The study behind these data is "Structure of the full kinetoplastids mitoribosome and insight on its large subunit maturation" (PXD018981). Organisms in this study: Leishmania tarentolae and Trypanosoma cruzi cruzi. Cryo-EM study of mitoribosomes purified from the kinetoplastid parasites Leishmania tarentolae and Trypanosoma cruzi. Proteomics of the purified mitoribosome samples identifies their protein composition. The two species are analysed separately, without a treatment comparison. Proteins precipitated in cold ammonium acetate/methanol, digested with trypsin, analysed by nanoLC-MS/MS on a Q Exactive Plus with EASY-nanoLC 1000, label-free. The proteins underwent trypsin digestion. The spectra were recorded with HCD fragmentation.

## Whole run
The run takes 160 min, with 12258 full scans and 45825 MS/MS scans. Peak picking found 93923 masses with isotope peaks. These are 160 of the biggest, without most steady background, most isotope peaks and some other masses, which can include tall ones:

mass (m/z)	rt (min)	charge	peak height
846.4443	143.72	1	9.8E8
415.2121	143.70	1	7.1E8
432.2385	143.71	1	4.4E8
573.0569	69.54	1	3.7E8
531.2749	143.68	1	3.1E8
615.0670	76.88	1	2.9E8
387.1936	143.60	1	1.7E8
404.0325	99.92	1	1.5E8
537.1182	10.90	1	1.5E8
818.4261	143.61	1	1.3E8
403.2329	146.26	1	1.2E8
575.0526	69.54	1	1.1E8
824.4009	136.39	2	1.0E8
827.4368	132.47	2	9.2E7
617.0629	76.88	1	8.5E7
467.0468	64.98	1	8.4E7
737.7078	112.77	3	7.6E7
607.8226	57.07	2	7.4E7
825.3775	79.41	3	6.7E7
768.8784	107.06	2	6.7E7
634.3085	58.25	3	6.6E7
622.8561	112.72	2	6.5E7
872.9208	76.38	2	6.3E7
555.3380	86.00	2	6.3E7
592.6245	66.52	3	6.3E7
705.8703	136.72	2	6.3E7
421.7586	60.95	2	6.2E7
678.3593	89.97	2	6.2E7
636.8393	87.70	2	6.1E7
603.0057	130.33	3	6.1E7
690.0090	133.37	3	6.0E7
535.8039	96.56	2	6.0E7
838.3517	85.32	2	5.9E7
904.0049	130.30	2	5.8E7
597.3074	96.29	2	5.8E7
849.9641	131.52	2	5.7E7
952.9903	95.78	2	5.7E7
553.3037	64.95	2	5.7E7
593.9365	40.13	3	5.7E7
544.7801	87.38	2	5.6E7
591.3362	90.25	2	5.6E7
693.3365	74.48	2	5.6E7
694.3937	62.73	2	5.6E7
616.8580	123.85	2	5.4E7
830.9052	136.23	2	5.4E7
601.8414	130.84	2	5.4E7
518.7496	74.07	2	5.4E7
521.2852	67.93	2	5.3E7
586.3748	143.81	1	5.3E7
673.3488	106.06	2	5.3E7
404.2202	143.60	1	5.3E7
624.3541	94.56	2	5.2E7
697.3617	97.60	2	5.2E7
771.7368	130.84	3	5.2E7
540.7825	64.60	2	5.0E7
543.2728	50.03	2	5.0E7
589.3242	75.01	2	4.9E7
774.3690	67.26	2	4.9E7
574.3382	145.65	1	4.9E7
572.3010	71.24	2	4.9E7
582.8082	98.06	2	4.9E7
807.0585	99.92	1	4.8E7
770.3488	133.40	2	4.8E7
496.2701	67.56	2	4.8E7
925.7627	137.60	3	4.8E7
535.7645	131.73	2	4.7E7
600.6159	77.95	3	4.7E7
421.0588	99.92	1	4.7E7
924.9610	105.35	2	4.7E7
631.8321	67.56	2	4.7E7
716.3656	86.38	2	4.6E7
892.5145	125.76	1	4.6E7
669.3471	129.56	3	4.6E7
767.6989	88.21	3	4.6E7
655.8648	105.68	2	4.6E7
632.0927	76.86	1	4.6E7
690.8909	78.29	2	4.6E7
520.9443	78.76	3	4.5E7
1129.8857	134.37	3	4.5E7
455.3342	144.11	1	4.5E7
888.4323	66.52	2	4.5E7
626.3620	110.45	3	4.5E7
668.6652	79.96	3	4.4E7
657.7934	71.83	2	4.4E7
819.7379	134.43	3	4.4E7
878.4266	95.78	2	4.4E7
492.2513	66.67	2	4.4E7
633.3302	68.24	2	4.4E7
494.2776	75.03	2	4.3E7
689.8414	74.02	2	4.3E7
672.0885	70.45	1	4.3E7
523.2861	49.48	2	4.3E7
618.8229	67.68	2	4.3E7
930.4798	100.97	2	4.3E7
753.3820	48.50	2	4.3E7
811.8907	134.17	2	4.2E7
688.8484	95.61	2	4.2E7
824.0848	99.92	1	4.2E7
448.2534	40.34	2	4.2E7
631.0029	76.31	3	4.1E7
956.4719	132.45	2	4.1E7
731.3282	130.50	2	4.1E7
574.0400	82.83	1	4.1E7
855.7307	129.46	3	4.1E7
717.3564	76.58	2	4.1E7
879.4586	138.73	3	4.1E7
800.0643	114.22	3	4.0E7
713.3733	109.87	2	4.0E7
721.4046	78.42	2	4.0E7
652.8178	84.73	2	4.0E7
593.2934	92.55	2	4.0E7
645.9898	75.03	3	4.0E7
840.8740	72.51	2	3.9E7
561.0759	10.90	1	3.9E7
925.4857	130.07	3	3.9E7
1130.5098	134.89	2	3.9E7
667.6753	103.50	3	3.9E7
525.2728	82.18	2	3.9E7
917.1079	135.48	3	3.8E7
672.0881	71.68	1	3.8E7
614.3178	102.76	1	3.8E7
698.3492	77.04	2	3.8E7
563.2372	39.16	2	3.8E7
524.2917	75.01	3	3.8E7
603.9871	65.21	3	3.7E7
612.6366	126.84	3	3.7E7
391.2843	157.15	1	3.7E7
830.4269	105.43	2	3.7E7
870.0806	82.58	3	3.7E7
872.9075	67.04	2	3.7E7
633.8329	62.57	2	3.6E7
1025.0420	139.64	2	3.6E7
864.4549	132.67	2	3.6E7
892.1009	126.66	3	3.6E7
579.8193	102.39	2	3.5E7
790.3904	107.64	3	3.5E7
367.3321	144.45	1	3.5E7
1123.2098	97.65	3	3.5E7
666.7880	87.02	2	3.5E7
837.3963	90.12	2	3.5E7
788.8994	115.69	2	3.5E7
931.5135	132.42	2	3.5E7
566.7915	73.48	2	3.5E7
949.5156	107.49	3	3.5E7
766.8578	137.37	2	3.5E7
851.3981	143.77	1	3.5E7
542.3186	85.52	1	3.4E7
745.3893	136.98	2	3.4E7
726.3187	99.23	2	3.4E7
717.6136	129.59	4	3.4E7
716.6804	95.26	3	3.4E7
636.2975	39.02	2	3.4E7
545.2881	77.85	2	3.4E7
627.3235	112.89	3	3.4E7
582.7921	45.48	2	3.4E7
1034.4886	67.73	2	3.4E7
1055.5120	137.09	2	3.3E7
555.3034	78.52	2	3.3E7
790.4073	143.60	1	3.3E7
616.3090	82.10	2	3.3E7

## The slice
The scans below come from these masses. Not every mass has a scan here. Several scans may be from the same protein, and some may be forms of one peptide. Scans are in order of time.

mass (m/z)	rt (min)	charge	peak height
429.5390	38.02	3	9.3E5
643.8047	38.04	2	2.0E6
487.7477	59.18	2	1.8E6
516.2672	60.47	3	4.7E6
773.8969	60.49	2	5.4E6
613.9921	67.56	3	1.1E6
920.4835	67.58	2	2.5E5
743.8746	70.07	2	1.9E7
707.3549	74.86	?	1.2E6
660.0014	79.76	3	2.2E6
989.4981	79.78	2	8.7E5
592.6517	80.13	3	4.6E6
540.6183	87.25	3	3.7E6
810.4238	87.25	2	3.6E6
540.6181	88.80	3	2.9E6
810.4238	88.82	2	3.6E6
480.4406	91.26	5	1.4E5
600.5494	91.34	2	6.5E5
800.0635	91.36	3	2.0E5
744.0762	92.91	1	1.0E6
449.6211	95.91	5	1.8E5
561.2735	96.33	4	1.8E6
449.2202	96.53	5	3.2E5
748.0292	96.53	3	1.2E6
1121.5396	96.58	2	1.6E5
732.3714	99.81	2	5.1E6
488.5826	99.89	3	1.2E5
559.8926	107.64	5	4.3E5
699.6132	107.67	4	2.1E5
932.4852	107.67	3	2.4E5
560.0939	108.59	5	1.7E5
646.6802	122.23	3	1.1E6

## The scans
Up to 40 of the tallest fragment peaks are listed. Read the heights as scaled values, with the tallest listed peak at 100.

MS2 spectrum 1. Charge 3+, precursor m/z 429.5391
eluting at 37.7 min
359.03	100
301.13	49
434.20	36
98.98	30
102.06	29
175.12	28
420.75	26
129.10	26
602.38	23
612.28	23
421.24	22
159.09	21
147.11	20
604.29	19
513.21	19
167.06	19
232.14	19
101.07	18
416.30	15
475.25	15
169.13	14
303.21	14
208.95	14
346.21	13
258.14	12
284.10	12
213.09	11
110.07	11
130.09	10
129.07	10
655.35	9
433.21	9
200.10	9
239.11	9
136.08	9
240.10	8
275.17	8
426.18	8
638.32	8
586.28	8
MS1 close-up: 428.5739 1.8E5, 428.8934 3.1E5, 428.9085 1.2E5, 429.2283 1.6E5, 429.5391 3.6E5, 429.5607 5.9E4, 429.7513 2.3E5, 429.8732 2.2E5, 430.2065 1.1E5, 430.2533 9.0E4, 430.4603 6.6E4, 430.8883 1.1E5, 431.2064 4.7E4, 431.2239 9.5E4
Assignments: 101.07: imm Q, 102.06: imm E, 110.07: imm H, 129.10: y(1)-H2O, 130.09: y(1)-NH3, 136.08: imm Y, 147.11: y(1), 258.14: y(2)-NH3, 275.17: y(2), 301.13: b(2), 346.21: y(3), 475.25: y(4), 513.21: b(4), 586.28: y(5)-H2O, 604.29: y(5), 612.28: b(5)
Top candidate: YHPDVAEEAQK
P(correct): 99%
Other contenders: none

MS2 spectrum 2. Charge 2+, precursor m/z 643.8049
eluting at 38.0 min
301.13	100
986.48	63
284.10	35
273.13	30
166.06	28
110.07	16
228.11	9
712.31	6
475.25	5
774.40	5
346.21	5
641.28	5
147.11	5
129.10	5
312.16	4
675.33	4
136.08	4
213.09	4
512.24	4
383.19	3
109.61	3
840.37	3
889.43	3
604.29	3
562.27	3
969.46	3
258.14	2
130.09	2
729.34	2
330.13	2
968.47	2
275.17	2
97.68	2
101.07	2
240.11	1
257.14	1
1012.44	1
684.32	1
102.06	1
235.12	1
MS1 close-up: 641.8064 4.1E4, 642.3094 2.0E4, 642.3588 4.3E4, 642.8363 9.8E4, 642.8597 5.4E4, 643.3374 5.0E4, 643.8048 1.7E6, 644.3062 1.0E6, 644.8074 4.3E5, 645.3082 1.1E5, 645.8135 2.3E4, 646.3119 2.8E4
The same neutral mass as scan 1, at another charge and at about the same time. Shared peaks include that scan's b(2), y(1), y(2), y(3), y(4) and y(5).
Assignments: 101.07: imm Q, 102.06: imm E, 110.07: imm H, 129.10: y(1)-H2O, 130.09: y(1)-NH3, 136.08: imm Y, 147.11: y(1), 213.09: internal PD, 235.12: internal HP, 258.14: y(2)-NH3, 273.13: a(2), 275.17: y(2), 301.13: b(2), 312.16: internal PDV, 330.13: internal AEE, 346.21: y(3), 383.19: internal PDVA, 475.25: y(4), 512.24: internal PDVAE, 562.27: y(10)^2, 604.29: y(5), 641.28: internal PDVAEE, 675.33: y(6), 774.40: y(7), 889.43: y(8), 968.47: y(9)-H2O, 969.46: y(9)-NH3, 986.48: y(9), 1012.44: b(9)
Top candidate: YHPDVAEEAQK
P(correct): 99%
Other contenders: none

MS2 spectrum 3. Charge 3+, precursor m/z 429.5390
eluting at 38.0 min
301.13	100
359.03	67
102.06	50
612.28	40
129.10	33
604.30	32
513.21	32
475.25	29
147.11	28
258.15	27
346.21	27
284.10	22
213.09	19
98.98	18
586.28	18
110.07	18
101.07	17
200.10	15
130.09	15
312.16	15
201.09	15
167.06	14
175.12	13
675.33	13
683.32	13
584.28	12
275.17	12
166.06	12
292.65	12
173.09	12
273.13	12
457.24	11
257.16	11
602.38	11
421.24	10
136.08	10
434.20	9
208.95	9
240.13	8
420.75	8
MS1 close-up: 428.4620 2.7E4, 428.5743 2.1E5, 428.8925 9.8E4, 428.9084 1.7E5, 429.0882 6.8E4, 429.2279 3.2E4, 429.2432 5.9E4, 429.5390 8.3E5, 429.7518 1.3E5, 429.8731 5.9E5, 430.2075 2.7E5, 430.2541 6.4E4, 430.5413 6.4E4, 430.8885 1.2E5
Same neutral mass as scan 2, at another charge and at about the same time. Recurring here: scan 2's b(2), y(1), y(2), y(3), y(4), y(5) and y(6).
Assignments: 101.07: imm Q, 102.06: imm E, 110.07: imm H, 129.10: y(1)-H2O, 130.09: y(1)-NH3, 136.08: imm Y, 147.11: y(1), 173.09: internal AE-CO, 200.10: internal AQ, 201.09: internal AE, 213.09: internal PD, 257.16: y(2)-H2O, 258.15: y(2)-NH3, 273.13: a(2), 275.17: y(2), 301.13: b(2), 312.16: internal PDV, 346.21: y(3), 457.24: y(4)-H2O, 475.25: y(4), 513.21: b(4), 584.28: a(5), 586.28: y(5)-H2O, 604.30: y(5), 612.28: b(5), 675.33: y(6), 683.32: b(6)
Top candidate: YHPDVAEEAQK
P(correct): 99%
Other contenders: none

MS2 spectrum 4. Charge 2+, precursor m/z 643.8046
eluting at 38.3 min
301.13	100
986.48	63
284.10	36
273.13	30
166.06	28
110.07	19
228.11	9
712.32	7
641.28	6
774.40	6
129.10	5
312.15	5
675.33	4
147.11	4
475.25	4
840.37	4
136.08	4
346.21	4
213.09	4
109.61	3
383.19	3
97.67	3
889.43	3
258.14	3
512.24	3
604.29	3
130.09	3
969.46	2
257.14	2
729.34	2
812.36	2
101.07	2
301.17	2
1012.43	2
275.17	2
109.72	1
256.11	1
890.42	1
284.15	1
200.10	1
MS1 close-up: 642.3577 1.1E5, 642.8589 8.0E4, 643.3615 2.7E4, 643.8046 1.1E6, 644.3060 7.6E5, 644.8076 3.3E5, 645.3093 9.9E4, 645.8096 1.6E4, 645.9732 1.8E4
The same neutral mass as scan 3, in a different charge state and at about the same time. Recurring here: scan 3's b(2), y(1), y(2), y(3), y(4), y(5) and y(6).
Assignments: 101.07: imm Q, 110.07: imm H, 129.10: y(1)-H2O, 130.09: y(1)-NH3, 136.08: imm Y, 147.11: y(1), 200.10: internal AQ, 213.09: internal PD, 258.14: y(2)-NH3, 273.13: a(2), 275.17: y(2), 301.13: b(2), 312.15: internal PDV, 346.21: y(3), 383.19: internal PDVA, 475.25: y(4), 512.24: internal PDVAE, 604.29: y(5), 641.28: internal PDVAEE, 675.33: y(6), 774.40: y(7), 812.36: b(7), 889.43: y(8), 969.46: y(9)-NH3, 986.48: y(9), 1012.43: b(9)
Top candidate: YHPDVAEEAQK
P(correct): 99%
Other contenders: none

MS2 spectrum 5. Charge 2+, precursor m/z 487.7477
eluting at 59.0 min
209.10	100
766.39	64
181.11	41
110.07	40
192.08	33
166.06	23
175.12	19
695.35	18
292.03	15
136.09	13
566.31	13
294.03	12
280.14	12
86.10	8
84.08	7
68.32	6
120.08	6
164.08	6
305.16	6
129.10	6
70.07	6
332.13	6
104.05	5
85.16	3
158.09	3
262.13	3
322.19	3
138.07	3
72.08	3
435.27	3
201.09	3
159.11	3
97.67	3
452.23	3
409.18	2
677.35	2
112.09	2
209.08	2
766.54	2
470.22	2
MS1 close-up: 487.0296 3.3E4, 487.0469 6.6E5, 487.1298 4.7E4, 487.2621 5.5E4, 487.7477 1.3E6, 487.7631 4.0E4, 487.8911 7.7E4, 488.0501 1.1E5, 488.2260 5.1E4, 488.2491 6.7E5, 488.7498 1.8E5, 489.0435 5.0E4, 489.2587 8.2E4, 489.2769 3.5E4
Assignments: 86.10: imm L/I, 104.05: imm M, 110.07: imm H, 112.09: imm R-NH3, 120.08: imm F, 158.09: y(1)-NH3, 175.12: y(1), 181.11: a(2), 201.09: internal AE, 209.10: b(2), 262.13: b(3)-H2O, 280.14: b(3), 305.16: y(2)-NH3, 322.19: y(2), 332.13: internal AEM, 409.18: b(4), 435.27: y(3), 452.23: y(7)^2, 566.31: y(4), 677.35: y(5)-H2O, 695.35: y(5), 766.39: y(6)
Top candidate: AHAEMLFR
P(correct): 99%
Other contenders: none

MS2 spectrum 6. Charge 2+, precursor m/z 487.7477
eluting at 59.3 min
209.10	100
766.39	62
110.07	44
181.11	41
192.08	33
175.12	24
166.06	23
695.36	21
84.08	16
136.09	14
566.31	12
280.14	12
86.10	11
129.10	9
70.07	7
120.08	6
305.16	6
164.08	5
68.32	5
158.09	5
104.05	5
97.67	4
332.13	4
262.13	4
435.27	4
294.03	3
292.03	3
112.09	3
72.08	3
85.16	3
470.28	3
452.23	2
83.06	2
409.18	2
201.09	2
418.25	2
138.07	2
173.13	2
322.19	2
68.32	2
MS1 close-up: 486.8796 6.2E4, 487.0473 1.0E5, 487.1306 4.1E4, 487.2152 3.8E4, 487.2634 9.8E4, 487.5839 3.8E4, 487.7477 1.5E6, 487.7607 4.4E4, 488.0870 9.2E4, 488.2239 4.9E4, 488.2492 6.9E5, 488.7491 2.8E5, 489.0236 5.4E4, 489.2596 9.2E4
Same precursor as scan 5 and at about the same time. Shared peaks include that scan's b(4), y(1), y(2), y(3), y(4), y(5), y(6) and y(7)^2.
Assignments: 86.10: imm L/I, 104.05: imm M, 110.07: imm H, 112.09: imm R-NH3, 120.08: imm F, 158.09: y(1)-NH3, 175.12: y(1), 181.11: a(2), 201.09: internal AE, 209.10: b(2), 262.13: b(3)-H2O, 280.14: b(3), 305.16: y(2)-NH3, 322.19: y(2), 332.13: internal AEM, 409.18: b(4), 418.25: y(3)-NH3, 435.27: y(3), 452.23: y(7)^2, 566.31: y(4), 695.36: y(5), 766.39: y(6)
Top candidate: AHAEMLFR
P(correct): 99%
Other contenders: none

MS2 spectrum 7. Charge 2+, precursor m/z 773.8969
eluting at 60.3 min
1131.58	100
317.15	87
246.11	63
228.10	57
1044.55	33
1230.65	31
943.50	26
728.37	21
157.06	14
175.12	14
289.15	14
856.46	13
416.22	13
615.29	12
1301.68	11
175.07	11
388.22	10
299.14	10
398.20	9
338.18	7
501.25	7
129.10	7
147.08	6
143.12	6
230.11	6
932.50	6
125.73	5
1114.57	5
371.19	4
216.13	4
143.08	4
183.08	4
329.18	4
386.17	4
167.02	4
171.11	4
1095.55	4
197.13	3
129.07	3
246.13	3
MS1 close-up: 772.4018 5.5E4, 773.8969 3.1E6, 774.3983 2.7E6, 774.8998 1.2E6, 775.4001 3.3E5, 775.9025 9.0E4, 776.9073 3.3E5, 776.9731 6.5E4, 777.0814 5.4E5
Assignments: 143.08: internal AA, 143.12: internal AV-CO, 147.08: a(2), 157.06: b(2)-H2O, 171.11: internal AV, 175.07: b(2), 175.12: y(1), 216.13: internal SK, 228.10: b(3)-H2O, 230.11: internal SAA, 246.11: b(3), 289.15: a(4), 299.14: b(4)-H2O, 317.15: b(4), 329.18: internal SAAV, 338.18: y(2), 388.22: a(5), 398.20: b(5)-H2O, 416.22: b(5), 501.25: y(3), 615.29: y(4), 728.37: y(5), 856.46: y(6), 932.50: b(10), 943.50: y(7), 1044.55: y(8), 1131.58: y(9), 1230.65: y(10), 1301.68: y(11)
Top candidate: SSAAVSTSKLNYYR
P(correct): 99%
Other contenders: none

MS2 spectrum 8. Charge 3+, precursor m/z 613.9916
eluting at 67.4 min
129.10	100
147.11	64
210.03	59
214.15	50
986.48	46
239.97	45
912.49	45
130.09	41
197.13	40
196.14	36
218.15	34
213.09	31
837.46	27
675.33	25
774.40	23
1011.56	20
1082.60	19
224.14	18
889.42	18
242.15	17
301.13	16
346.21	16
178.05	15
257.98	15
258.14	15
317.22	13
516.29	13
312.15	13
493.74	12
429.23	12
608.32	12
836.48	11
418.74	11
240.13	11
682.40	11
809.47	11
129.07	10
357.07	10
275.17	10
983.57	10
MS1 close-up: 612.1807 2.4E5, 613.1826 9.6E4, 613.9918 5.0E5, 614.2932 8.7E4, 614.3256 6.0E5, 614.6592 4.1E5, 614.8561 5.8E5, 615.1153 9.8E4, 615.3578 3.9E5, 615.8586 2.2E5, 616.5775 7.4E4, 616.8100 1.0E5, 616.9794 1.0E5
Against scan 1, this peptide measures about 553.36 Da heavier. The peaks in common include that scan's y(1), y(2) and y(3).
Assignments: 129.10: y(1)-H2O, 130.09: y(1)-NH3, 147.11: y(1), 213.09: internal PD, 214.15: a(2), 224.14: b(2)-H2O, 242.15: b(2), 258.14: y(2)-NH3, 275.17: y(2), 301.13: internal YH, 312.15: internal PDV, 346.21: y(3), 418.74: b(7)-H2O^2, 429.23: internal KYH, 493.74: y(9)^2, 608.32: parent-NH3^3, 675.33: y(6), 774.40: y(7), 836.48: b(7)-H2O, 837.46: b(7)-NH3, 889.42: y(8), 986.48: y(9)
Top candidate: QLALKYHPDVAEEAQK
P(correct): 99%
Other contenders: none
Apparently also in the isolation window: RPYVPLGEVAK [z=2] - 218.15: y(2), 317.22: y(3), 516.29: b(4), 912.49: b(8), 1011.56: b(9), 1082.60: b(10)

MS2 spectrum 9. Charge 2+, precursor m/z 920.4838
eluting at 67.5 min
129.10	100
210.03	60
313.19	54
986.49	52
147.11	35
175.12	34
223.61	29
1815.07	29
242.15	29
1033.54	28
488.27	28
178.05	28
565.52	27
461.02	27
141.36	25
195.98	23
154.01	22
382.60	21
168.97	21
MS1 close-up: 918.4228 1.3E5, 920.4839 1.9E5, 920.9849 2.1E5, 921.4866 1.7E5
The same neutral mass as scan 8, in a different charge state and at about the same time. Shared peaks include scan 8's b(2), y(1) and y(9).
Assignments: 129.10: y(1)-H2O, 147.11: y(1), 242.15: b(2), 313.19: b(3), 986.49: y(9)
Top candidate: QLALKYHPDVAEEAQK
P(correct): 90%
Other contenders: none

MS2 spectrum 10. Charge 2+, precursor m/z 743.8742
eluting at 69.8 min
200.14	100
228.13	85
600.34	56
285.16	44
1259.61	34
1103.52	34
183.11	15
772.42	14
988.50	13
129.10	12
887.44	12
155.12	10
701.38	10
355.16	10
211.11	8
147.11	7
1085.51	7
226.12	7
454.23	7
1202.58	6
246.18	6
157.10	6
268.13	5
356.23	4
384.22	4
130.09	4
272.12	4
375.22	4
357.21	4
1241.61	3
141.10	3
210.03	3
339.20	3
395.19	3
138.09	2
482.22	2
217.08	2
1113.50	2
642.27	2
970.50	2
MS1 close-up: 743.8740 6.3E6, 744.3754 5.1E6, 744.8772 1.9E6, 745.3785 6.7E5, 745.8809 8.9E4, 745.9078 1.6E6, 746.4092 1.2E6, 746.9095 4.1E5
Assignments: 129.10: y(1)-H2O, 130.09: y(1)-NH3, 147.11: y(1), 157.10: internal GV, 200.14: a(2), 211.11: b(2)-NH3, 217.08: internal DT, 226.12: internal PQ, 228.13: b(2), 246.18: y(2), 268.13: b(3)-NH3, 272.12: internal GVD, 285.16: b(3), 355.16: internal PQE, 356.23: a(4), 357.21: y(3)-H2O, 375.22: y(3), 384.22: b(4), 454.23: internal PQEV, 482.22: b(5)-NH3, 600.34: y(5), 701.38: y(6), 772.42: y(7), 887.44: y(8), 988.50: y(9), 1085.51: y(10)-H2O, 1103.52: y(10), 1202.58: y(11), 1241.61: y(12)-H2O, 1259.61: y(12)
Top candidate: NLGVDTDATPQEVK
P(correct): 99%
Other contenders: none

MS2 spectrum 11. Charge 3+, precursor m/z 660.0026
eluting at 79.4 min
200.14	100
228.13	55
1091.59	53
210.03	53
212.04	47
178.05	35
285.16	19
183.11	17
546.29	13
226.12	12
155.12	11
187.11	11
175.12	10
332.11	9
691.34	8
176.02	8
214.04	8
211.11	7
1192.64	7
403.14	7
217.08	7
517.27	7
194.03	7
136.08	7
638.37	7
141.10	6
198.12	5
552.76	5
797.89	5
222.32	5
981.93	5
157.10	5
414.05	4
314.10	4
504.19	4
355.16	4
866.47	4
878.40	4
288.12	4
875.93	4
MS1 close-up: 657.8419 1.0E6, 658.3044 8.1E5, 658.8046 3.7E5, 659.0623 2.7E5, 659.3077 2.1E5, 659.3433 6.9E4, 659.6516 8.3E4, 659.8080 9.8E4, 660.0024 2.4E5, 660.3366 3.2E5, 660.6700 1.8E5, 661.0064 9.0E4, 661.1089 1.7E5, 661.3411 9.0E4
Compared with scan 10, the neutral mass is about 491.25 Da heavier. Recurring here: scan 10's b(2) and b(3). Moved by the same mass: that scan's y(1) to 638.37 (y(5) here), y(3) to 866.47 (y(7) here), y(5) to 1091.59 (y(9) here), y(6) to 1192.64 (y(10) here).
Assignments: 136.08: imm Y, 157.10: internal GV, 175.12: y(1), 198.12: internal PQ-CO, 200.14: a(2), 211.11: b(2)-NH3, 217.08: internal DT, 226.12: internal PQ, 228.13: b(2), 285.16: b(3), 288.12: internal TDA, 314.10: internal DTD-H2O, 332.11: internal DTD, 355.16: internal PQE, 403.14: internal DTDA, 546.29: y(9)^2, 638.37: y(5), 797.89: y(14)^2, 866.47: y(7), 875.93: y(16)^2, 1091.59: y(9), 1192.64: y(10)
Top candidate: NLGVDTDATPQEVKTAYR
P(correct): 90%
Other contenders: none

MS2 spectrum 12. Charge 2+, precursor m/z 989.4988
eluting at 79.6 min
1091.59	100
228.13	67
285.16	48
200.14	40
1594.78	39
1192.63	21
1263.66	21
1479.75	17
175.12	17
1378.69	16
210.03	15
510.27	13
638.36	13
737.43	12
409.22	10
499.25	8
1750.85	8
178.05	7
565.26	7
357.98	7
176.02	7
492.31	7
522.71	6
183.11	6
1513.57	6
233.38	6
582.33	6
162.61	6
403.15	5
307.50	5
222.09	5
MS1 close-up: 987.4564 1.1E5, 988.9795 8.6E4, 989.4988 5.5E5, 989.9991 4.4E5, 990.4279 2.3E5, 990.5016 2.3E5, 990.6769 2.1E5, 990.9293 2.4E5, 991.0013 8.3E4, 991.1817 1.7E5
Same neutral mass as scan 11, at another charge and at about the same time. Recurring here: scan 11's b(2), b(3), y(1), y(5), y(9) and y(10).
Assignments: 175.12: y(1), 200.14: a(2), 228.13: b(2), 285.16: b(3), 409.22: y(3), 499.25: b(5), 510.27: y(4), 638.36: y(5), 737.43: y(6), 1091.59: y(9), 1192.63: y(10), 1263.66: y(11), 1378.69: y(12), 1479.75: y(13), 1594.78: y(14), 1750.85: y(16)
Top candidate: NLGVDTDATPQEVKTAYR
P(correct): 99%
Other contenders: none

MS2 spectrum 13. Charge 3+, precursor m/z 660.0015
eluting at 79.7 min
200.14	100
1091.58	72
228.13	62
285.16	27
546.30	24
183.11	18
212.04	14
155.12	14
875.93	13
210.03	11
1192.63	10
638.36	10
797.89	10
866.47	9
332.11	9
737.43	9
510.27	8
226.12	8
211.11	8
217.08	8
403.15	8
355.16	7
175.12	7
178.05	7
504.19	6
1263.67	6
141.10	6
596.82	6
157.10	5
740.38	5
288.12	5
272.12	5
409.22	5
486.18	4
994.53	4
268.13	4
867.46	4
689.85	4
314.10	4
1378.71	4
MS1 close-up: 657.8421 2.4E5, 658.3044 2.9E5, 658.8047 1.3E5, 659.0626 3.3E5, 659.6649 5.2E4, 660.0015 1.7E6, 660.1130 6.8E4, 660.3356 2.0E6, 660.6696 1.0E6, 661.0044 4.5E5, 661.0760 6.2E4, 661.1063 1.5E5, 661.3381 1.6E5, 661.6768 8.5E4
Same neutral mass as scan 12, in a different charge state and at about the same time. The peaks in common include that scan's y(1), y(3), y(4), y(5), y(6), y(9), y(10) and y(11).
Assignments: 157.10: internal GV, 175.12: y(1), 200.14: a(2), 211.11: b(2)-NH3, 217.08: internal DT, 226.12: internal PQ, 228.13: b(2), 268.13: b(3)-NH3, 272.12: internal GVD, 285.16: b(3), 288.12: internal TDA, 314.10: internal DTD-H2O, 332.11: internal DTD, 355.16: internal PQE, 403.15: internal DTDA, 409.22: y(3), 510.27: y(4), 546.30: y(9)^2, 596.82: y(10)^2, 638.36: y(5), 689.85: y(12)^2, 737.43: y(6), 740.38: y(13)^2, 797.89: y(14)^2, 866.47: y(7), 875.93: y(16)^2, 994.53: y(8), 1091.58: y(9), 1192.63: y(10), 1263.67: y(11)
Top candidate: NLGVDTDATPQEVKTAYR
P(correct): 99%
Other contenders: none

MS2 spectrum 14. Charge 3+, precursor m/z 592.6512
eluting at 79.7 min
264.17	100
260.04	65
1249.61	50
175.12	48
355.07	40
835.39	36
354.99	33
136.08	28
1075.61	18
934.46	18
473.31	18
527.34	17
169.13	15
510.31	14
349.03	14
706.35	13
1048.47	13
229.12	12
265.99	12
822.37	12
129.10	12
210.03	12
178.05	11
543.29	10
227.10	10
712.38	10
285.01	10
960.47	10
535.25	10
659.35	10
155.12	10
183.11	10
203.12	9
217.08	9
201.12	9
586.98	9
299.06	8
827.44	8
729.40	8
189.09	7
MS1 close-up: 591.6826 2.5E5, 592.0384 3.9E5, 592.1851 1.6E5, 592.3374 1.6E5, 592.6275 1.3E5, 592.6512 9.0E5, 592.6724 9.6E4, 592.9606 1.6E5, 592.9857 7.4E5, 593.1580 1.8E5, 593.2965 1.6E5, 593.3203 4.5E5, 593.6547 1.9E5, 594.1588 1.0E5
Assignments: 136.08: imm Y, 175.12: y(1), 183.11: internal LS-H2O, 189.09: internal SE-CO, 201.12: internal LS, 217.08: internal SE, 229.12: internal EV, 264.17: y(4)^2, 510.31: y(4)-NH3, 527.34: y(4), 543.29: b(5), 586.98: parent-NH3^3, 706.35: b(6), 712.38: y(6)-NH3, 729.40: y(6), 835.39: b(7), 934.46: b(8), 1249.61: b(11)
Top candidate: RVSEAYEVLSDPVRR
P(correct): 99%
Other contenders: none

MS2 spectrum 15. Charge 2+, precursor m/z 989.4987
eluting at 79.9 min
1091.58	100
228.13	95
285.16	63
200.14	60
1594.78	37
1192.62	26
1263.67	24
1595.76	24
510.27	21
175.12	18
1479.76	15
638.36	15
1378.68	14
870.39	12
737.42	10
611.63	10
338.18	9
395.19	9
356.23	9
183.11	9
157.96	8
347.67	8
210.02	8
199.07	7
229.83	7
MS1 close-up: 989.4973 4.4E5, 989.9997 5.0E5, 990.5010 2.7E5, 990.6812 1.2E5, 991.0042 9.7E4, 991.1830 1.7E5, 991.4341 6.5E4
The same neutral mass as scan 13, at another charge and at about the same time. The peaks in common include that scan's b(3), y(1), y(4), y(5), y(6), y(9), y(10) and y(11).
Assignments: 175.12: y(1), 200.14: a(2), 228.13: b(2), 285.16: b(3), 338.18: y(2), 510.27: y(4), 638.36: y(5), 737.42: y(6), 870.39: b(9)-NH3, 1091.58: y(9), 1192.62: y(10), 1263.67: y(11), 1378.68: y(12), 1479.76: y(13), 1594.78: y(14)
Top candidate: NLGVDTDATPQEVKTAYR
P(correct): 99%
Other contenders: none

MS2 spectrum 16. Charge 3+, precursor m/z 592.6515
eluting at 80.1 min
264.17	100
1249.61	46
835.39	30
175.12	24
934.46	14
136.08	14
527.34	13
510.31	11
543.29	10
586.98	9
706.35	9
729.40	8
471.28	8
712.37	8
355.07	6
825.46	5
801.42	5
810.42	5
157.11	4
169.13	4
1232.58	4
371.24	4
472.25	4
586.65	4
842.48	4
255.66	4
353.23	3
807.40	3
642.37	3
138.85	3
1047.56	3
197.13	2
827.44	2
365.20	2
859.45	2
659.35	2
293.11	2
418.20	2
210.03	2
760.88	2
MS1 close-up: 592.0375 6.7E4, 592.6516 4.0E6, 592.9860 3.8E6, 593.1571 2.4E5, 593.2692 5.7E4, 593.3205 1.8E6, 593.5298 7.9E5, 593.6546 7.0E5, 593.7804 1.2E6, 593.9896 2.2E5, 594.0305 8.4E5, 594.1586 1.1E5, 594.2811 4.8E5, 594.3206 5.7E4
The same precursor as scan 14 and at about the same time. Shared peaks include scan 14's b(6), b(7), b(8), b(11), y(1), y(4), y(4)^2 and y(6).
Assignments: 136.08: imm Y, 157.11: y(1)-H2O, 169.13: internal PV-CO, 175.12: y(1), 197.13: internal PV, 255.66: y(4)-NH3^2, 264.17: y(4)^2, 293.11: internal YE, 353.23: internal PVR, 365.20: y(6)^2, 418.20: b(7)^2, 471.28: y(8)^2, 472.25: b(4), 510.31: y(4)-NH3, 527.34: y(4), 543.29: b(5), 586.65: parent-H2O^3, 586.98: parent-NH3^3, 642.37: y(5), 706.35: b(6), 712.37: y(6)-NH3, 729.40: y(6), 760.88: y(13)^2, 801.42: b(14)^2, 807.40: a(7), 810.42: y(14)^2, 825.46: y(7)-NH3, 835.39: b(7), 842.48: y(7), 934.46: b(8), 1232.58: b(11)-NH3, 1249.61: b(11)
Top candidate: RVSEAYEVLSDPVRR
P(correct): 99%
Other contenders: none

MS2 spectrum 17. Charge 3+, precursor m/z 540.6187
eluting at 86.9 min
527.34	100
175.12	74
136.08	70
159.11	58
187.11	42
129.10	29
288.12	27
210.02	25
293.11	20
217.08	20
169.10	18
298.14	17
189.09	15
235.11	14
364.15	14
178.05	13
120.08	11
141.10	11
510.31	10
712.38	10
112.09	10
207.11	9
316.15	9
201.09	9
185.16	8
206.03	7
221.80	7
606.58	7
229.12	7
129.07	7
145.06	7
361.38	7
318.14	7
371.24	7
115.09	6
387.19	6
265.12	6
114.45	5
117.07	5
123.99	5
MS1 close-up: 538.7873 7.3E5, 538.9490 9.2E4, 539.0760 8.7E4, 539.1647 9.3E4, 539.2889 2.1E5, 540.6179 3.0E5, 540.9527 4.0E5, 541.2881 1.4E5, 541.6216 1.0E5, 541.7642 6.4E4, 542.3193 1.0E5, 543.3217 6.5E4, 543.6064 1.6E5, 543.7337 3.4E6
Compared with scan 14, this peptide measures about 156.10 Da lighter. Shared peaks include scan 14's y(1) and y(4). Shifted by that mass: that scan's b(5) to 387.19 (b(4) here).
Assignments: 112.09: imm R-NH3, 136.08: imm Y, 159.11: a(2), 169.10: b(2)-H2O, 175.12: y(1), 187.11: b(2), 189.09: internal SE-CO, 201.09: internal EA, 207.11: internal AY-CO, 217.08: internal SE, 229.12: internal EV, 235.11: internal AY, 265.12: internal YE-CO, 288.12: internal SEA, 293.11: internal YE, 298.14: b(3)-H2O, 316.15: b(3), 364.15: internal EAY, 387.19: b(4), 510.31: y(4)-NH3, 527.34: y(4), 712.38: y(6)-NH3
Top candidate: VSEAYEVLSDPVRR
P(correct): 90%
Other contenders: none

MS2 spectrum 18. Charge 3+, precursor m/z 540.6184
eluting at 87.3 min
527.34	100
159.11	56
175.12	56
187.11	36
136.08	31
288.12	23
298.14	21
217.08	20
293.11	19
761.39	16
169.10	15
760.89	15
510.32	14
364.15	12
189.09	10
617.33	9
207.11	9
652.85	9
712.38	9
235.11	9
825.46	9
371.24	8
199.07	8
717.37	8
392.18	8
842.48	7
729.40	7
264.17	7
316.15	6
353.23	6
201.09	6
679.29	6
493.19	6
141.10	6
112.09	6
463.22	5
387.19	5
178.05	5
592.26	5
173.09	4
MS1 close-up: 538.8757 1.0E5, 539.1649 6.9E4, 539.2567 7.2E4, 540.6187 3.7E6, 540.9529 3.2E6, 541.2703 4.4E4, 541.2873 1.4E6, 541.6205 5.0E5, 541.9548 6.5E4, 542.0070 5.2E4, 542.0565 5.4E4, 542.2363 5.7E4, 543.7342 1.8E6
The same precursor as scan 17 and at about the same time. The peaks in common include that scan's b(2), b(3), b(4), y(1) and y(4).
Assignments: 112.09: imm R-NH3, 136.08: imm Y, 159.11: a(2), 169.10: b(2)-H2O, 173.09: internal EA-CO, 175.12: y(1), 187.11: b(2), 189.09: internal SE-CO, 199.07: internal SE-H2O, 201.09: internal EA, 207.11: internal AY-CO, 217.08: internal SE, 235.11: internal AY, 264.17: y(4)^2, 288.12: internal SEA, 293.11: internal YE, 298.14: b(3)-H2O, 316.15: b(3), 353.23: internal PVR, 364.15: internal EAY, 387.19: b(4), 392.18: internal YEV, 463.22: internal AYEV, 493.19: internal EAYE, 510.32: y(4)-NH3, 527.34: y(4), 617.33: y(10)^2, 652.85: y(11)^2, 679.29: b(6), 712.38: y(6)-NH3, 717.37: y(12)^2, 729.40: y(6), 760.89: y(13)^2, 761.39: y(13)^2 isotope, 825.46: y(7)-NH3, 842.48: y(7)
Top candidate: VSEAYEVLSDPVRR
P(correct): 99%
Other contenders: none

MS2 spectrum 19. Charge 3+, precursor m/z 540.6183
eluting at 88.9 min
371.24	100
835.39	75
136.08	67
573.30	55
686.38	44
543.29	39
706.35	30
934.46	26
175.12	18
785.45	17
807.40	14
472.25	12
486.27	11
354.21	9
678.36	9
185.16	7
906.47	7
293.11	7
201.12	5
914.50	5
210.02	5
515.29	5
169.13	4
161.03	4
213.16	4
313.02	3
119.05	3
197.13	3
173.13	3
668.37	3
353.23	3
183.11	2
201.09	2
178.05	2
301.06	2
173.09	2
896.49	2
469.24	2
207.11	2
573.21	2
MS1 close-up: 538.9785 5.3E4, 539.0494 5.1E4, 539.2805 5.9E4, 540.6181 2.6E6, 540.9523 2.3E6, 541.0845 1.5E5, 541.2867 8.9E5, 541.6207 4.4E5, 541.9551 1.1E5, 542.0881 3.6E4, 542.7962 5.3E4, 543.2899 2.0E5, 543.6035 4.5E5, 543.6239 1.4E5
Against scan 14, the neutral mass is about 156.10 Da lighter. Recurring here: that scan's b(5), b(6), b(7), b(8) and y(1). Shifted by that mass: scan 14's y(4) to 371.24 (y(3) here), y(6) to 573.30 (y(5) here).
Assignments: 136.08: imm Y, 169.13: internal PV-CO, 173.09: internal EA-CO, 173.13: internal LS-CO, 175.12: y(1), 183.11: internal LS-H2O, 185.16: internal VL-CO, 197.13: internal PV, 201.09: internal EA, 201.12: internal LS, 213.16: internal VL, 293.11: internal YE, 353.23: y(3)-H2O, 354.21: y(3)-NH3, 371.24: y(3), 469.24: y(4)-NH3, 472.25: b(4), 486.27: y(4), 515.29: a(5), 543.29: b(5), 573.30: y(5), 668.37: y(6)-H2O, 678.36: a(6), 686.38: y(6), 706.35: b(6), 785.45: y(7), 807.40: a(7), 835.39: b(7), 896.49: y(8)-H2O, 906.47: a(8), 914.50: y(8), 934.46: b(8)
Top candidate: RVSEAYEVLSDPVR
P(correct): 99%
Other contenders: none

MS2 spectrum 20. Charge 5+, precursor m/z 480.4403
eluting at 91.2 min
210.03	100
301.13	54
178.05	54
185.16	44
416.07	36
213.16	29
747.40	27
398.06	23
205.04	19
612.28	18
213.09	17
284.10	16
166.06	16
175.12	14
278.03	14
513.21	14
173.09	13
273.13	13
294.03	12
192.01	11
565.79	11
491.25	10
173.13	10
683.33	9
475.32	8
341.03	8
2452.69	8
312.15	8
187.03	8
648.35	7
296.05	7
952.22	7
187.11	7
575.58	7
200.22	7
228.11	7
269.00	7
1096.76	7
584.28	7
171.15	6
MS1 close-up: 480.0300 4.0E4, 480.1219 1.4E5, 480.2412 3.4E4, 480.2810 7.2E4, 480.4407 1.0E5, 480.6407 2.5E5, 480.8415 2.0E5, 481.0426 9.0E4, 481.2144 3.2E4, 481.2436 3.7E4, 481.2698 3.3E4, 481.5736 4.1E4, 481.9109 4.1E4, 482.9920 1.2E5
Against scan 1, this peptide measures about 1111.57 Da heavier. Recurring here: that scan's b(2), b(4) and b(5).
Assignments: 175.12: y(1), 273.13: a(2), 301.13: b(2), 513.21: b(4), 565.79: y(9)^2, 584.28: a(5), 612.28: b(5), 683.33: b(6)
Top candidate: YHPDVAEEAQKAHAEMLFRR
P(correct): 90%
Other contenders: none

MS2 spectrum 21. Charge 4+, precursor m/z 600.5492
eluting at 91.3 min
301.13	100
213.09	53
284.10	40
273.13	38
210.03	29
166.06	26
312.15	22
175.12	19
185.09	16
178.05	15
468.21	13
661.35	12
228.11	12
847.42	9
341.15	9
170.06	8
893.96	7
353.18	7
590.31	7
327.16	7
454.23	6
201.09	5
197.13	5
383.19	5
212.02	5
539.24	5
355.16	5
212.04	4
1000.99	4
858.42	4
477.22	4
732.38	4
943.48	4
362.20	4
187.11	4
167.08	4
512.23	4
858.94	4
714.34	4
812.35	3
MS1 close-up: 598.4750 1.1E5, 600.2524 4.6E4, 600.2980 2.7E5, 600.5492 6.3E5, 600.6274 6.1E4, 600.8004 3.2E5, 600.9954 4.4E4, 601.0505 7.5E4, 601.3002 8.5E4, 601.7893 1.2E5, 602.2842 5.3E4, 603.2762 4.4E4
Assignments: 175.12: y(1), 273.13: a(2), 301.13: b(2), 312.15: internal PDV, 383.19: internal PDVA, 512.23: internal PDVAE, 812.35: b(7), 858.42: y(14)^2, 893.96: y(15)^2, 943.48: y(16)^2, 1000.99: y(17)^2
Top candidate: YHPDVAEEAQKAHAEMLFRR as its M+1 isotope
P(correct): 90%
Other contenders: none

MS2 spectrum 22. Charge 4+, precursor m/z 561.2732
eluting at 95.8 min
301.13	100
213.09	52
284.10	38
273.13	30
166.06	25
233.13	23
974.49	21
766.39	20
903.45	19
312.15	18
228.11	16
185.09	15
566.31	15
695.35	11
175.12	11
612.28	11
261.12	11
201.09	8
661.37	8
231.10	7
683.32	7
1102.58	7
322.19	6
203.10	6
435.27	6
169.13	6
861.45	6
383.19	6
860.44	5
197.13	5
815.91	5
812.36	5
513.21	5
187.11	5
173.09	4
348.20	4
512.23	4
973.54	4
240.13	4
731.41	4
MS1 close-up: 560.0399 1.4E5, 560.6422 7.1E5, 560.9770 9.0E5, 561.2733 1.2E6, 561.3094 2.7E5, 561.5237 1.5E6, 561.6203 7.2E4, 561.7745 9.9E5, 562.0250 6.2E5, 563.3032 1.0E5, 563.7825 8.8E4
Against scan 20, the neutral mass is about 156.10 Da lighter. Shared peaks include scan 20's b(2), b(4), b(5), b(6) and y(1).
Assignments: 173.09: internal AE-CO, 175.12: y(1), 185.09: internal PD-CO, 201.09: internal AE, 213.09: internal PD, 273.13: a(2), 301.13: b(2), 312.15: internal PDV, 322.19: y(2), 383.19: internal PDVA, 435.27: y(3), 512.23: internal PDVAE, 513.21: b(4), 566.31: y(4), 612.28: b(5), 683.32: b(6), 695.35: y(5), 766.39: y(6), 812.36: b(7), 815.91: y(14)^2, 903.45: y(7), 974.49: y(8), 1102.58: y(9)
Top candidate: YHPDVAEEAQKAHAEMLFR
P(correct): 99%
Other contenders: none

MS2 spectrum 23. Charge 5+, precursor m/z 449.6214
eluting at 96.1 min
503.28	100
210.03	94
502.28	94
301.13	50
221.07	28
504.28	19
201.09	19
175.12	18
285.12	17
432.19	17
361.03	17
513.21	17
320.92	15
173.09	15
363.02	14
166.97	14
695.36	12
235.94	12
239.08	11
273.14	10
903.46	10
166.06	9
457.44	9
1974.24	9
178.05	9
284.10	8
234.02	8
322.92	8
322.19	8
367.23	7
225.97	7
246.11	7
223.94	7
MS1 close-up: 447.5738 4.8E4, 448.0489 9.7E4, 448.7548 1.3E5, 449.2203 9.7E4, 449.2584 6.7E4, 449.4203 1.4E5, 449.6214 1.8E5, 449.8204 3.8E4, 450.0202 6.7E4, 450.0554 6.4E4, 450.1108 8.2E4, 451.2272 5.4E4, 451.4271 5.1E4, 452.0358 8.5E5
Assignments: 175.12: y(1), 273.14: a(2), 301.13: b(2), 322.19: y(2), 513.21: b(4), 695.36: y(5), 903.46: y(7)
Top candidate: YHPDVAEEAQKAHAEMLFR as its M+2 isotope
P(correct): 90%
Other contenders: none

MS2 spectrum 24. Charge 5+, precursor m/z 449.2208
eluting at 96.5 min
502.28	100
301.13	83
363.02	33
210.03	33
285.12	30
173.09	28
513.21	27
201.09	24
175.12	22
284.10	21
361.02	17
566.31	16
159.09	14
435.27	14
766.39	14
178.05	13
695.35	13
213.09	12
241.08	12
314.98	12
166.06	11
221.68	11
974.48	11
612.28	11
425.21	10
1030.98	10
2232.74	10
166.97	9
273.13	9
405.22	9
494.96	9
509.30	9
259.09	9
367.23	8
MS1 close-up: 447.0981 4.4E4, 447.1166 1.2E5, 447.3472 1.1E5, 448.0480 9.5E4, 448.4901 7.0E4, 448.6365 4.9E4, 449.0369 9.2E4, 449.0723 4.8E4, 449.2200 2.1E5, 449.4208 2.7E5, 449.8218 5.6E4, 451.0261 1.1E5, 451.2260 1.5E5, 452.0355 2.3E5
The same neutral mass as scan 22, in a different charge state. Recurring here: that scan's b(2), b(4), b(5), y(1), y(3), y(4), y(5) and y(6).
Assignments: 175.12: y(1), 273.13: a(2), 301.13: b(2), 435.27: y(3), 513.21: b(4), 566.31: y(4), 612.28: b(5), 695.35: y(5), 766.39: y(6)
Top candidate: YHPDVAEEAQKAHAEMLFR
P(correct): 99%
Other contenders: none

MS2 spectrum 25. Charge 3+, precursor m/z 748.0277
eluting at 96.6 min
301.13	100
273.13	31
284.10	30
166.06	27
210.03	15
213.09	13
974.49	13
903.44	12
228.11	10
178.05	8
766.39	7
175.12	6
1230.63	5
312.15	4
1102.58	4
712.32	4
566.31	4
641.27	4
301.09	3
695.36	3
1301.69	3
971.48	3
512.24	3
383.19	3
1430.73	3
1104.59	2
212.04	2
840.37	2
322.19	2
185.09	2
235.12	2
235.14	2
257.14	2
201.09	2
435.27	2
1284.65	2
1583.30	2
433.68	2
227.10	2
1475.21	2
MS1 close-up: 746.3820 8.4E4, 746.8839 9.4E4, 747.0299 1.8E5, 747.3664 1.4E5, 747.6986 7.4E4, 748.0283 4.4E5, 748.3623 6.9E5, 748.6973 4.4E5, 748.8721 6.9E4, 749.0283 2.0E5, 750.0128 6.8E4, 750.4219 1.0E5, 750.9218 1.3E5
Same neutral mass as scan 22, in a different charge state. Recurring here: scan 22's y(2), y(3), y(4), y(5), y(6), y(7), y(8) and y(9).
Assignments: 175.12: y(1), 185.09: internal PD-CO, 201.09: internal AE, 213.09: internal PD, 235.12: internal HP, 273.13: a(2), 301.13: b(2), 312.15: internal PDV, 322.19: y(2), 383.19: internal PDVA, 435.27: y(3), 512.24: internal PDVAE, 566.31: y(4), 641.27: internal PDVAEE, 695.36: y(5), 766.39: y(6), 903.44: y(7), 971.48: y(17)^2, 974.49: y(8), 1102.58: y(9), 1230.63: y(10), 1284.65: y(11)-NH3, 1301.69: y(11), 1430.73: y(12)
Top candidate: YHPDVAEEAQKAHAEMLFR
P(correct): 99%
Other contenders: none

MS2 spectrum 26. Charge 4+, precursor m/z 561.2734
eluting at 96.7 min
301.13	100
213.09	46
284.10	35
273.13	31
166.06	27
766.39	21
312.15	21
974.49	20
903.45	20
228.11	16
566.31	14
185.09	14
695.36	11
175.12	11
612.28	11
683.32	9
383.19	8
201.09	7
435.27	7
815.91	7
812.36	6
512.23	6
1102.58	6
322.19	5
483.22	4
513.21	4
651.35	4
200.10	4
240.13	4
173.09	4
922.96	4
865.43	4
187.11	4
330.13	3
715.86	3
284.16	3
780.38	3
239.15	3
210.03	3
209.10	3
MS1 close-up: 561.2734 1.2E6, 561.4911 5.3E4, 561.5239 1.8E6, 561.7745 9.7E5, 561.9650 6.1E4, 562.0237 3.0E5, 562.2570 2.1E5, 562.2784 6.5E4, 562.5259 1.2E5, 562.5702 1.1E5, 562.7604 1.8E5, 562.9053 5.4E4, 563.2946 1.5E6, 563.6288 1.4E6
The same precursor as scan 22. Recurring here: that scan's y(3), y(4), y(5), y(6), y(7), y(8), y(9) and y(14)^2.
Assignments: 173.09: internal AE-CO, 175.12: y(1), 185.09: internal PD-CO, 200.10: internal AQ, 201.09: internal AE, 209.10: internal AH, 213.09: internal PD, 273.13: a(2), 301.13: b(2), 312.15: internal PDV, 322.19: y(2), 330.13: internal AEE, 383.19: internal PDVA, 435.27: y(3), 512.23: internal PDVAE, 513.21: b(4), 566.31: y(4), 612.28: b(5), 651.35: y(11)^2, 683.32: b(6), 695.36: y(5), 715.86: y(12)^2, 766.39: y(6), 780.38: y(13)^2, 812.36: b(7), 815.91: y(14)^2, 865.43: y(15)^2, 903.45: y(7), 922.96: y(16)^2, 974.49: y(8), 1102.58: y(9)
Top candidate: YHPDVAEEAQKAHAEMLFR
P(correct): 99%
Other contenders: none

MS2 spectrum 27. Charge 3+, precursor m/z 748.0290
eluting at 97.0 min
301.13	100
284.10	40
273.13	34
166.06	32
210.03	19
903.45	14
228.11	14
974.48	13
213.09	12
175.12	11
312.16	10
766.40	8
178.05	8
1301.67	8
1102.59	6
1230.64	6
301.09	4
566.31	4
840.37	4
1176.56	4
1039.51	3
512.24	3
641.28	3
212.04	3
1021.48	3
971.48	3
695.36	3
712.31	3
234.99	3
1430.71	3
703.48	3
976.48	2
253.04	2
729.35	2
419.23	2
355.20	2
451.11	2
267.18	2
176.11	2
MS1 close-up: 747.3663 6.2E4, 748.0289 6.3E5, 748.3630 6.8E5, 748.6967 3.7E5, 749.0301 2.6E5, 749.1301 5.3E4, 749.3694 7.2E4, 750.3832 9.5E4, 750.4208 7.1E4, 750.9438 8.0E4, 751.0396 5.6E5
The same neutral mass as scan 26, at another charge and at about the same time. Recurring here: scan 26's b(2), y(1), y(4), y(5), y(6), y(7), y(8) and y(9).
Assignments: 175.12: y(1), 213.09: internal PD, 273.13: a(2), 301.13: b(2), 312.16: internal PDV, 512.24: internal PDVAE, 566.31: y(4), 641.28: internal PDVAEE, 695.36: y(5), 766.40: y(6), 903.45: y(7), 971.48: y(17)^2, 974.48: y(8), 1102.59: y(9), 1230.64: y(10), 1301.67: y(11), 1430.71: y(12)
Top candidate: YHPDVAEEAQKAHAEMLFR
P(correct): 99%
Other contenders: none

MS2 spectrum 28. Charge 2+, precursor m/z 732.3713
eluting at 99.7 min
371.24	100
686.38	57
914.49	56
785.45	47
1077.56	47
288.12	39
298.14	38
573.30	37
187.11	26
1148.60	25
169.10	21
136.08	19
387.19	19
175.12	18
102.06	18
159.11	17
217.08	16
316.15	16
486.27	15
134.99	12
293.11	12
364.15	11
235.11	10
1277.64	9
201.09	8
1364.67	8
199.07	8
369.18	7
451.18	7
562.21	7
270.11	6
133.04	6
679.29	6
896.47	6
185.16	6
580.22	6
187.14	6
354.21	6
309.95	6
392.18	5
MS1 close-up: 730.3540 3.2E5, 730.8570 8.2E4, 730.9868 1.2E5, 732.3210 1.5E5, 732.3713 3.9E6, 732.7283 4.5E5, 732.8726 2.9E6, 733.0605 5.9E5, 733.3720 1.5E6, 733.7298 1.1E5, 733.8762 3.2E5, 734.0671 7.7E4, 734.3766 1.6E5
Relative to scan 19, this peptide measures about 156.11 Da lighter. Recurring here: that scan's y(1), y(3), y(4), y(5), y(6), y(7) and y(8). Shifted by that mass: scan 19's b(4) to 316.15 (b(3) here), b(5) to 387.19 (b(4) here), b(7) to 679.29 (b(6) here).
Assignments: 102.06: imm E, 136.08: imm Y, 159.11: a(2), 169.10: b(2)-H2O, 175.12: y(1), 187.11: b(2), 199.07: internal SE-H2O, 201.09: internal EA, 217.08: internal SE, 235.11: internal AY, 270.11: internal SEA-H2O, 288.12: internal SEA, 293.11: internal YE, 298.14: b(3)-H2O, 316.15: b(3), 354.21: y(3)-NH3, 364.15: internal EAY, 369.18: b(4)-H2O, 371.24: y(3), 387.19: b(4), 392.18: internal YEV, 451.18: internal SEAY, 486.27: y(4), 573.30: y(5), 679.29: b(6), 686.38: y(6), 785.45: y(7), 914.49: y(8), 1077.56: y(9), 1148.60: y(10), 1277.64: y(11), 1364.67: y(12)
Top candidate: VSEAYEVLSDPVR
P(correct): 99%
Other contenders: none

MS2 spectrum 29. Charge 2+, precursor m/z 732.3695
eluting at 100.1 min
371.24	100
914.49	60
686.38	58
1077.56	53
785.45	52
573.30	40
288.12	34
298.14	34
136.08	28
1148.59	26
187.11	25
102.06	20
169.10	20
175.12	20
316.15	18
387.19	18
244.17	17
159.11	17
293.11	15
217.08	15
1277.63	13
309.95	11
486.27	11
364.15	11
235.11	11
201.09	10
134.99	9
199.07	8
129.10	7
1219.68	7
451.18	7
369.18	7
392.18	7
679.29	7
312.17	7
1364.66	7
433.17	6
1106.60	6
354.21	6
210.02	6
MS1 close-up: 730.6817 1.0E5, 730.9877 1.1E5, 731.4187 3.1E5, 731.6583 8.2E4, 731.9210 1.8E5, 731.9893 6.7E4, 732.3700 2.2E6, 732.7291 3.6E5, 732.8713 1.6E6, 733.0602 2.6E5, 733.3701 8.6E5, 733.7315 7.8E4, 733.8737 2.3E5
Same precursor as scan 28 and at about the same time. Recurring here: scan 28's y(5), y(6), y(7), y(8), y(9), y(10), y(11) and y(12).
Assignments: 102.06: imm E, 136.08: imm Y, 159.11: a(2), 169.10: b(2)-H2O, 175.12: y(1), 187.11: b(2), 199.07: internal SE-H2O, 201.09: internal EA, 217.08: internal SE, 235.11: internal AY, 288.12: internal SEA, 293.11: internal YE, 298.14: b(3)-H2O, 316.15: b(3), 354.21: y(3)-NH3, 364.15: internal EAY, 369.18: b(4)-H2O, 371.24: y(3), 387.19: b(4), 392.18: internal YEV, 451.18: internal SEAY, 486.27: y(4), 573.30: y(5), 679.29: b(6), 686.38: y(6), 785.45: y(7), 914.49: y(8), 1077.56: y(9), 1148.59: y(10), 1277.63: y(11), 1364.66: y(12)
Top candidate: VSEAYEVLSDPVR
P(correct): 99%
Other contenders: none

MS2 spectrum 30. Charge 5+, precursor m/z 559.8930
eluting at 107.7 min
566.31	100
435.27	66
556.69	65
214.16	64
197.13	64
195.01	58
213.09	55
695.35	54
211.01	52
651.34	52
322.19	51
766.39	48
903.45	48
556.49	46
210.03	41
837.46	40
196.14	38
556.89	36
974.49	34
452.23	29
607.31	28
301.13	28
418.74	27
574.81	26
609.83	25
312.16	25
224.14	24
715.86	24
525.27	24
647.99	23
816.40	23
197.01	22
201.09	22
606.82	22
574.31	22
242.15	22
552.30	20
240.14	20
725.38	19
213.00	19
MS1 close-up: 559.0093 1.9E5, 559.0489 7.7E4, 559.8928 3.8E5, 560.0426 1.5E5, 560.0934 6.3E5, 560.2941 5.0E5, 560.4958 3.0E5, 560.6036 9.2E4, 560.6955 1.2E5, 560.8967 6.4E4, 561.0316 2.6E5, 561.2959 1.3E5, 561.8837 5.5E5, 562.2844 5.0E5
Relative to scan 24, this peptide measures about 553.36 Da heavier. Shared peaks include scan 24's y(3), y(4), y(5) and y(6).
Assignments: 201.09: internal AE, 213.09: internal PD, 214.16: a(2), 224.14: b(2)-H2O, 242.15: b(2), 301.13: internal YH, 312.16: internal PDV, 322.19: y(2), 418.74: b(7)-H2O^2, 435.27: y(3), 452.23: y(7)^2, 525.27: b(9)-NH3^2, 556.49: parent-NH3^5, 556.69: parent-NH3^5 isotope, 566.31: y(4), 574.31: b(10)-H2O^2, 574.81: b(10)-NH3^2, 606.82: y(10)-H2O^2, 607.31: y(10)-NH3^2, 609.83: b(11)-H2O^2, 647.99: y(17)^3, 651.34: y(11)^2, 695.35: y(5), 715.86: y(12)^2, 766.39: y(6), 837.46: b(7)-NH3, 903.45: y(7), 974.49: y(8)
Top candidate: QLALKYHPDVAEEAQKAHAEMLFR
P(correct): 90%
Other contenders: none

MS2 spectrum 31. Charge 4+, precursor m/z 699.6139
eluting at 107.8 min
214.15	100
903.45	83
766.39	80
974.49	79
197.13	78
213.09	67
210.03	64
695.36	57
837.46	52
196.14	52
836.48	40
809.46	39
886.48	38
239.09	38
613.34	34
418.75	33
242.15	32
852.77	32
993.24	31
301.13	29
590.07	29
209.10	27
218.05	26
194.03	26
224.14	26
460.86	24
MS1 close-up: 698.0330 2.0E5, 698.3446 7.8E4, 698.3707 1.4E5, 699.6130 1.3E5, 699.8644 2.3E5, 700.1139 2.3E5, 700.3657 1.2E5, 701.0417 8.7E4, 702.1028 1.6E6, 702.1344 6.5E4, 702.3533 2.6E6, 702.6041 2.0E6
Same neutral mass as scan 30, at another charge and at about the same time. Recurring here: scan 30's b(2), y(5), y(6), y(7) and y(8).
Assignments: 209.10: internal AH, 213.09: internal PD, 214.15: a(2), 224.14: b(2)-H2O, 242.15: b(2), 301.13: internal YH, 418.75: b(7)-H2O^2, 695.36: y(5), 766.39: y(6), 836.48: b(7)-H2O, 837.46: b(7)-NH3, 903.45: y(7), 974.49: y(8)
Top candidate: QLALKYHPDVAEEAQKAHAEMLFR
P(correct): 60%
Other contenders: none

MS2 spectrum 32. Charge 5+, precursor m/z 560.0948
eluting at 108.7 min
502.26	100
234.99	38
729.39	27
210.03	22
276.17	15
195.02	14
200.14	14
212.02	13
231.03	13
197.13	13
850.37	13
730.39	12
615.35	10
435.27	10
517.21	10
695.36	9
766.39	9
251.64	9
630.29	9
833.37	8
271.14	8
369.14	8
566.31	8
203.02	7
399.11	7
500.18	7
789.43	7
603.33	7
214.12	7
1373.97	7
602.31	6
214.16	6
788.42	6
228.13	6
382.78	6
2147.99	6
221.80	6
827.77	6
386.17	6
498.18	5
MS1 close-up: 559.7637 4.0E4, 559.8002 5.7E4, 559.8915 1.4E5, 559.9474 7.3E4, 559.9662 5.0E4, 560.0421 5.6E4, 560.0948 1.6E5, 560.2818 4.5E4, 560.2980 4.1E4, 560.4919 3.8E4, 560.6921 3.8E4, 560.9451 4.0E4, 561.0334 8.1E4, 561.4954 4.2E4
Assignments: 214.16: a(2), 435.27: y(3), 566.31: y(4), 695.36: y(5), 766.39: y(6)
Top candidate: QLALKYHPDVAEEAQKAHAEMLFR as its M+1 isotope
P(correct): 60%
Other contenders: none

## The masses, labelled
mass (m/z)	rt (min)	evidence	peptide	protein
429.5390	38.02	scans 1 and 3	YHPDVAEEAQK	Dnaj-like protein (A0A640KMY6)
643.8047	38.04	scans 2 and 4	YHPDVAEEAQK	Dnaj-like protein (A0A640KMY6)
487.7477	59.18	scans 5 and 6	AHAEMLFR	Dnaj-like protein (A0A640KMY6)
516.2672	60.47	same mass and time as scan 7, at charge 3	SSAAVSTSKLNYYR	Dnaj-like protein (A0A640KMY6)
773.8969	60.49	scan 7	SSAAVSTSKLNYYR	Dnaj-like protein (A0A640KMY6)
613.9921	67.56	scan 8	QLALKYHPDVAEEAQK	Dnaj-like protein (A0A640KMY6)
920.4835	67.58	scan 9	QLALKYHPDVAEEAQK	Dnaj-like protein (A0A640KMY6)
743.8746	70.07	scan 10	NLGVDTDATPQEVK	Dnaj-like protein (A0A640KMY6)
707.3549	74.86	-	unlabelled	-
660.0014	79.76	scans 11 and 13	NLGVDTDATPQEVKTAYR	Dnaj-like protein (A0A640KMY6)
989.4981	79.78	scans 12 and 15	NLGVDTDATPQEVKTAYR	Dnaj-like protein (A0A640KMY6)
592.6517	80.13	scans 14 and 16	RVSEAYEVLSDPVRR	Dnaj-like protein (A0A640KMY6)
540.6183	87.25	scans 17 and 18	VSEAYEVLSDPVRR	Dnaj-like protein (A0A640KMY6)
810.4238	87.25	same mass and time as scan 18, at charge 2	VSEAYEVLSDPVRR	Dnaj-like protein (A0A640KMY6)
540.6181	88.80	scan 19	RVSEAYEVLSDPVR	Dnaj-like protein (A0A640KMY6)
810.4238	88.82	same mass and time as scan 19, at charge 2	RVSEAYEVLSDPVR	Dnaj-like protein (A0A640KMY6)
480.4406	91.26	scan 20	YHPDVAEEAQKAHAEMLFRR	Dnaj-like protein (A0A640KMY6)
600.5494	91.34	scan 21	YHPDVAEEAQKAHAEMLFRR as its M+1 isotope	Dnaj-like protein (A0A640KMY6)
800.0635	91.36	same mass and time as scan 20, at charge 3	YHPDVAEEAQKAHAEMLFRR	Dnaj-like protein (A0A640KMY6)
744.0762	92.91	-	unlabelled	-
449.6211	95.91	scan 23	YHPDVAEEAQKAHAEMLFR as its M+2 isotope	Dnaj-like protein (A0A640KMY6)
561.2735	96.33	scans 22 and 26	YHPDVAEEAQKAHAEMLFR	Dnaj-like protein (A0A640KMY6)
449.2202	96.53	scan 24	YHPDVAEEAQKAHAEMLFR	Dnaj-like protein (A0A640KMY6)
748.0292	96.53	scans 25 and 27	YHPDVAEEAQKAHAEMLFR	Dnaj-like protein (A0A640KMY6)
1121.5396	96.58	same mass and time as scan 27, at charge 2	YHPDVAEEAQKAHAEMLFR	Dnaj-like protein (A0A640KMY6)
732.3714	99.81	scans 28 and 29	VSEAYEVLSDPVR	Dnaj-like protein (A0A640KMY6)
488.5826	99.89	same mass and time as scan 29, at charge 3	VSEAYEVLSDPVR	Dnaj-like protein (A0A640KMY6)
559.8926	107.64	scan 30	QLALKYHPDVAEEAQKAHAEMLFR	Dnaj-like protein (A0A640KMY6)
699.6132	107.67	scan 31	QLALKYHPDVAEEAQKAHAEMLFR (uncertain)	Dnaj-like protein (A0A640KMY6), if the peptide is right
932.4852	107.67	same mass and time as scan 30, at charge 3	QLALKYHPDVAEEAQKAHAEMLFR	Dnaj-like protein (A0A640KMY6)
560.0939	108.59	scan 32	QLALKYHPDVAEEAQKAHAEMLFR as its M+1 isotope (uncertain)	Dnaj-like protein (A0A640KMY6), if the peptide is right
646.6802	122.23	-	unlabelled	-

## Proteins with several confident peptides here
- Scans 1, 2, 3, 4, 5, 6, 7, 8, 9, 10, 11, 12, 13, 14, 15, 16, 17, 18, 19, 20, 21, 22, 23, 24, 25, 26, 27, 28, 29 and 30: 13 peptides of Dnaj-like protein (LtaPh_3011400, A0A640KMY6). These scans cover residues 60-130 of its 431 residues. Scans 31 and 32 may belong here too.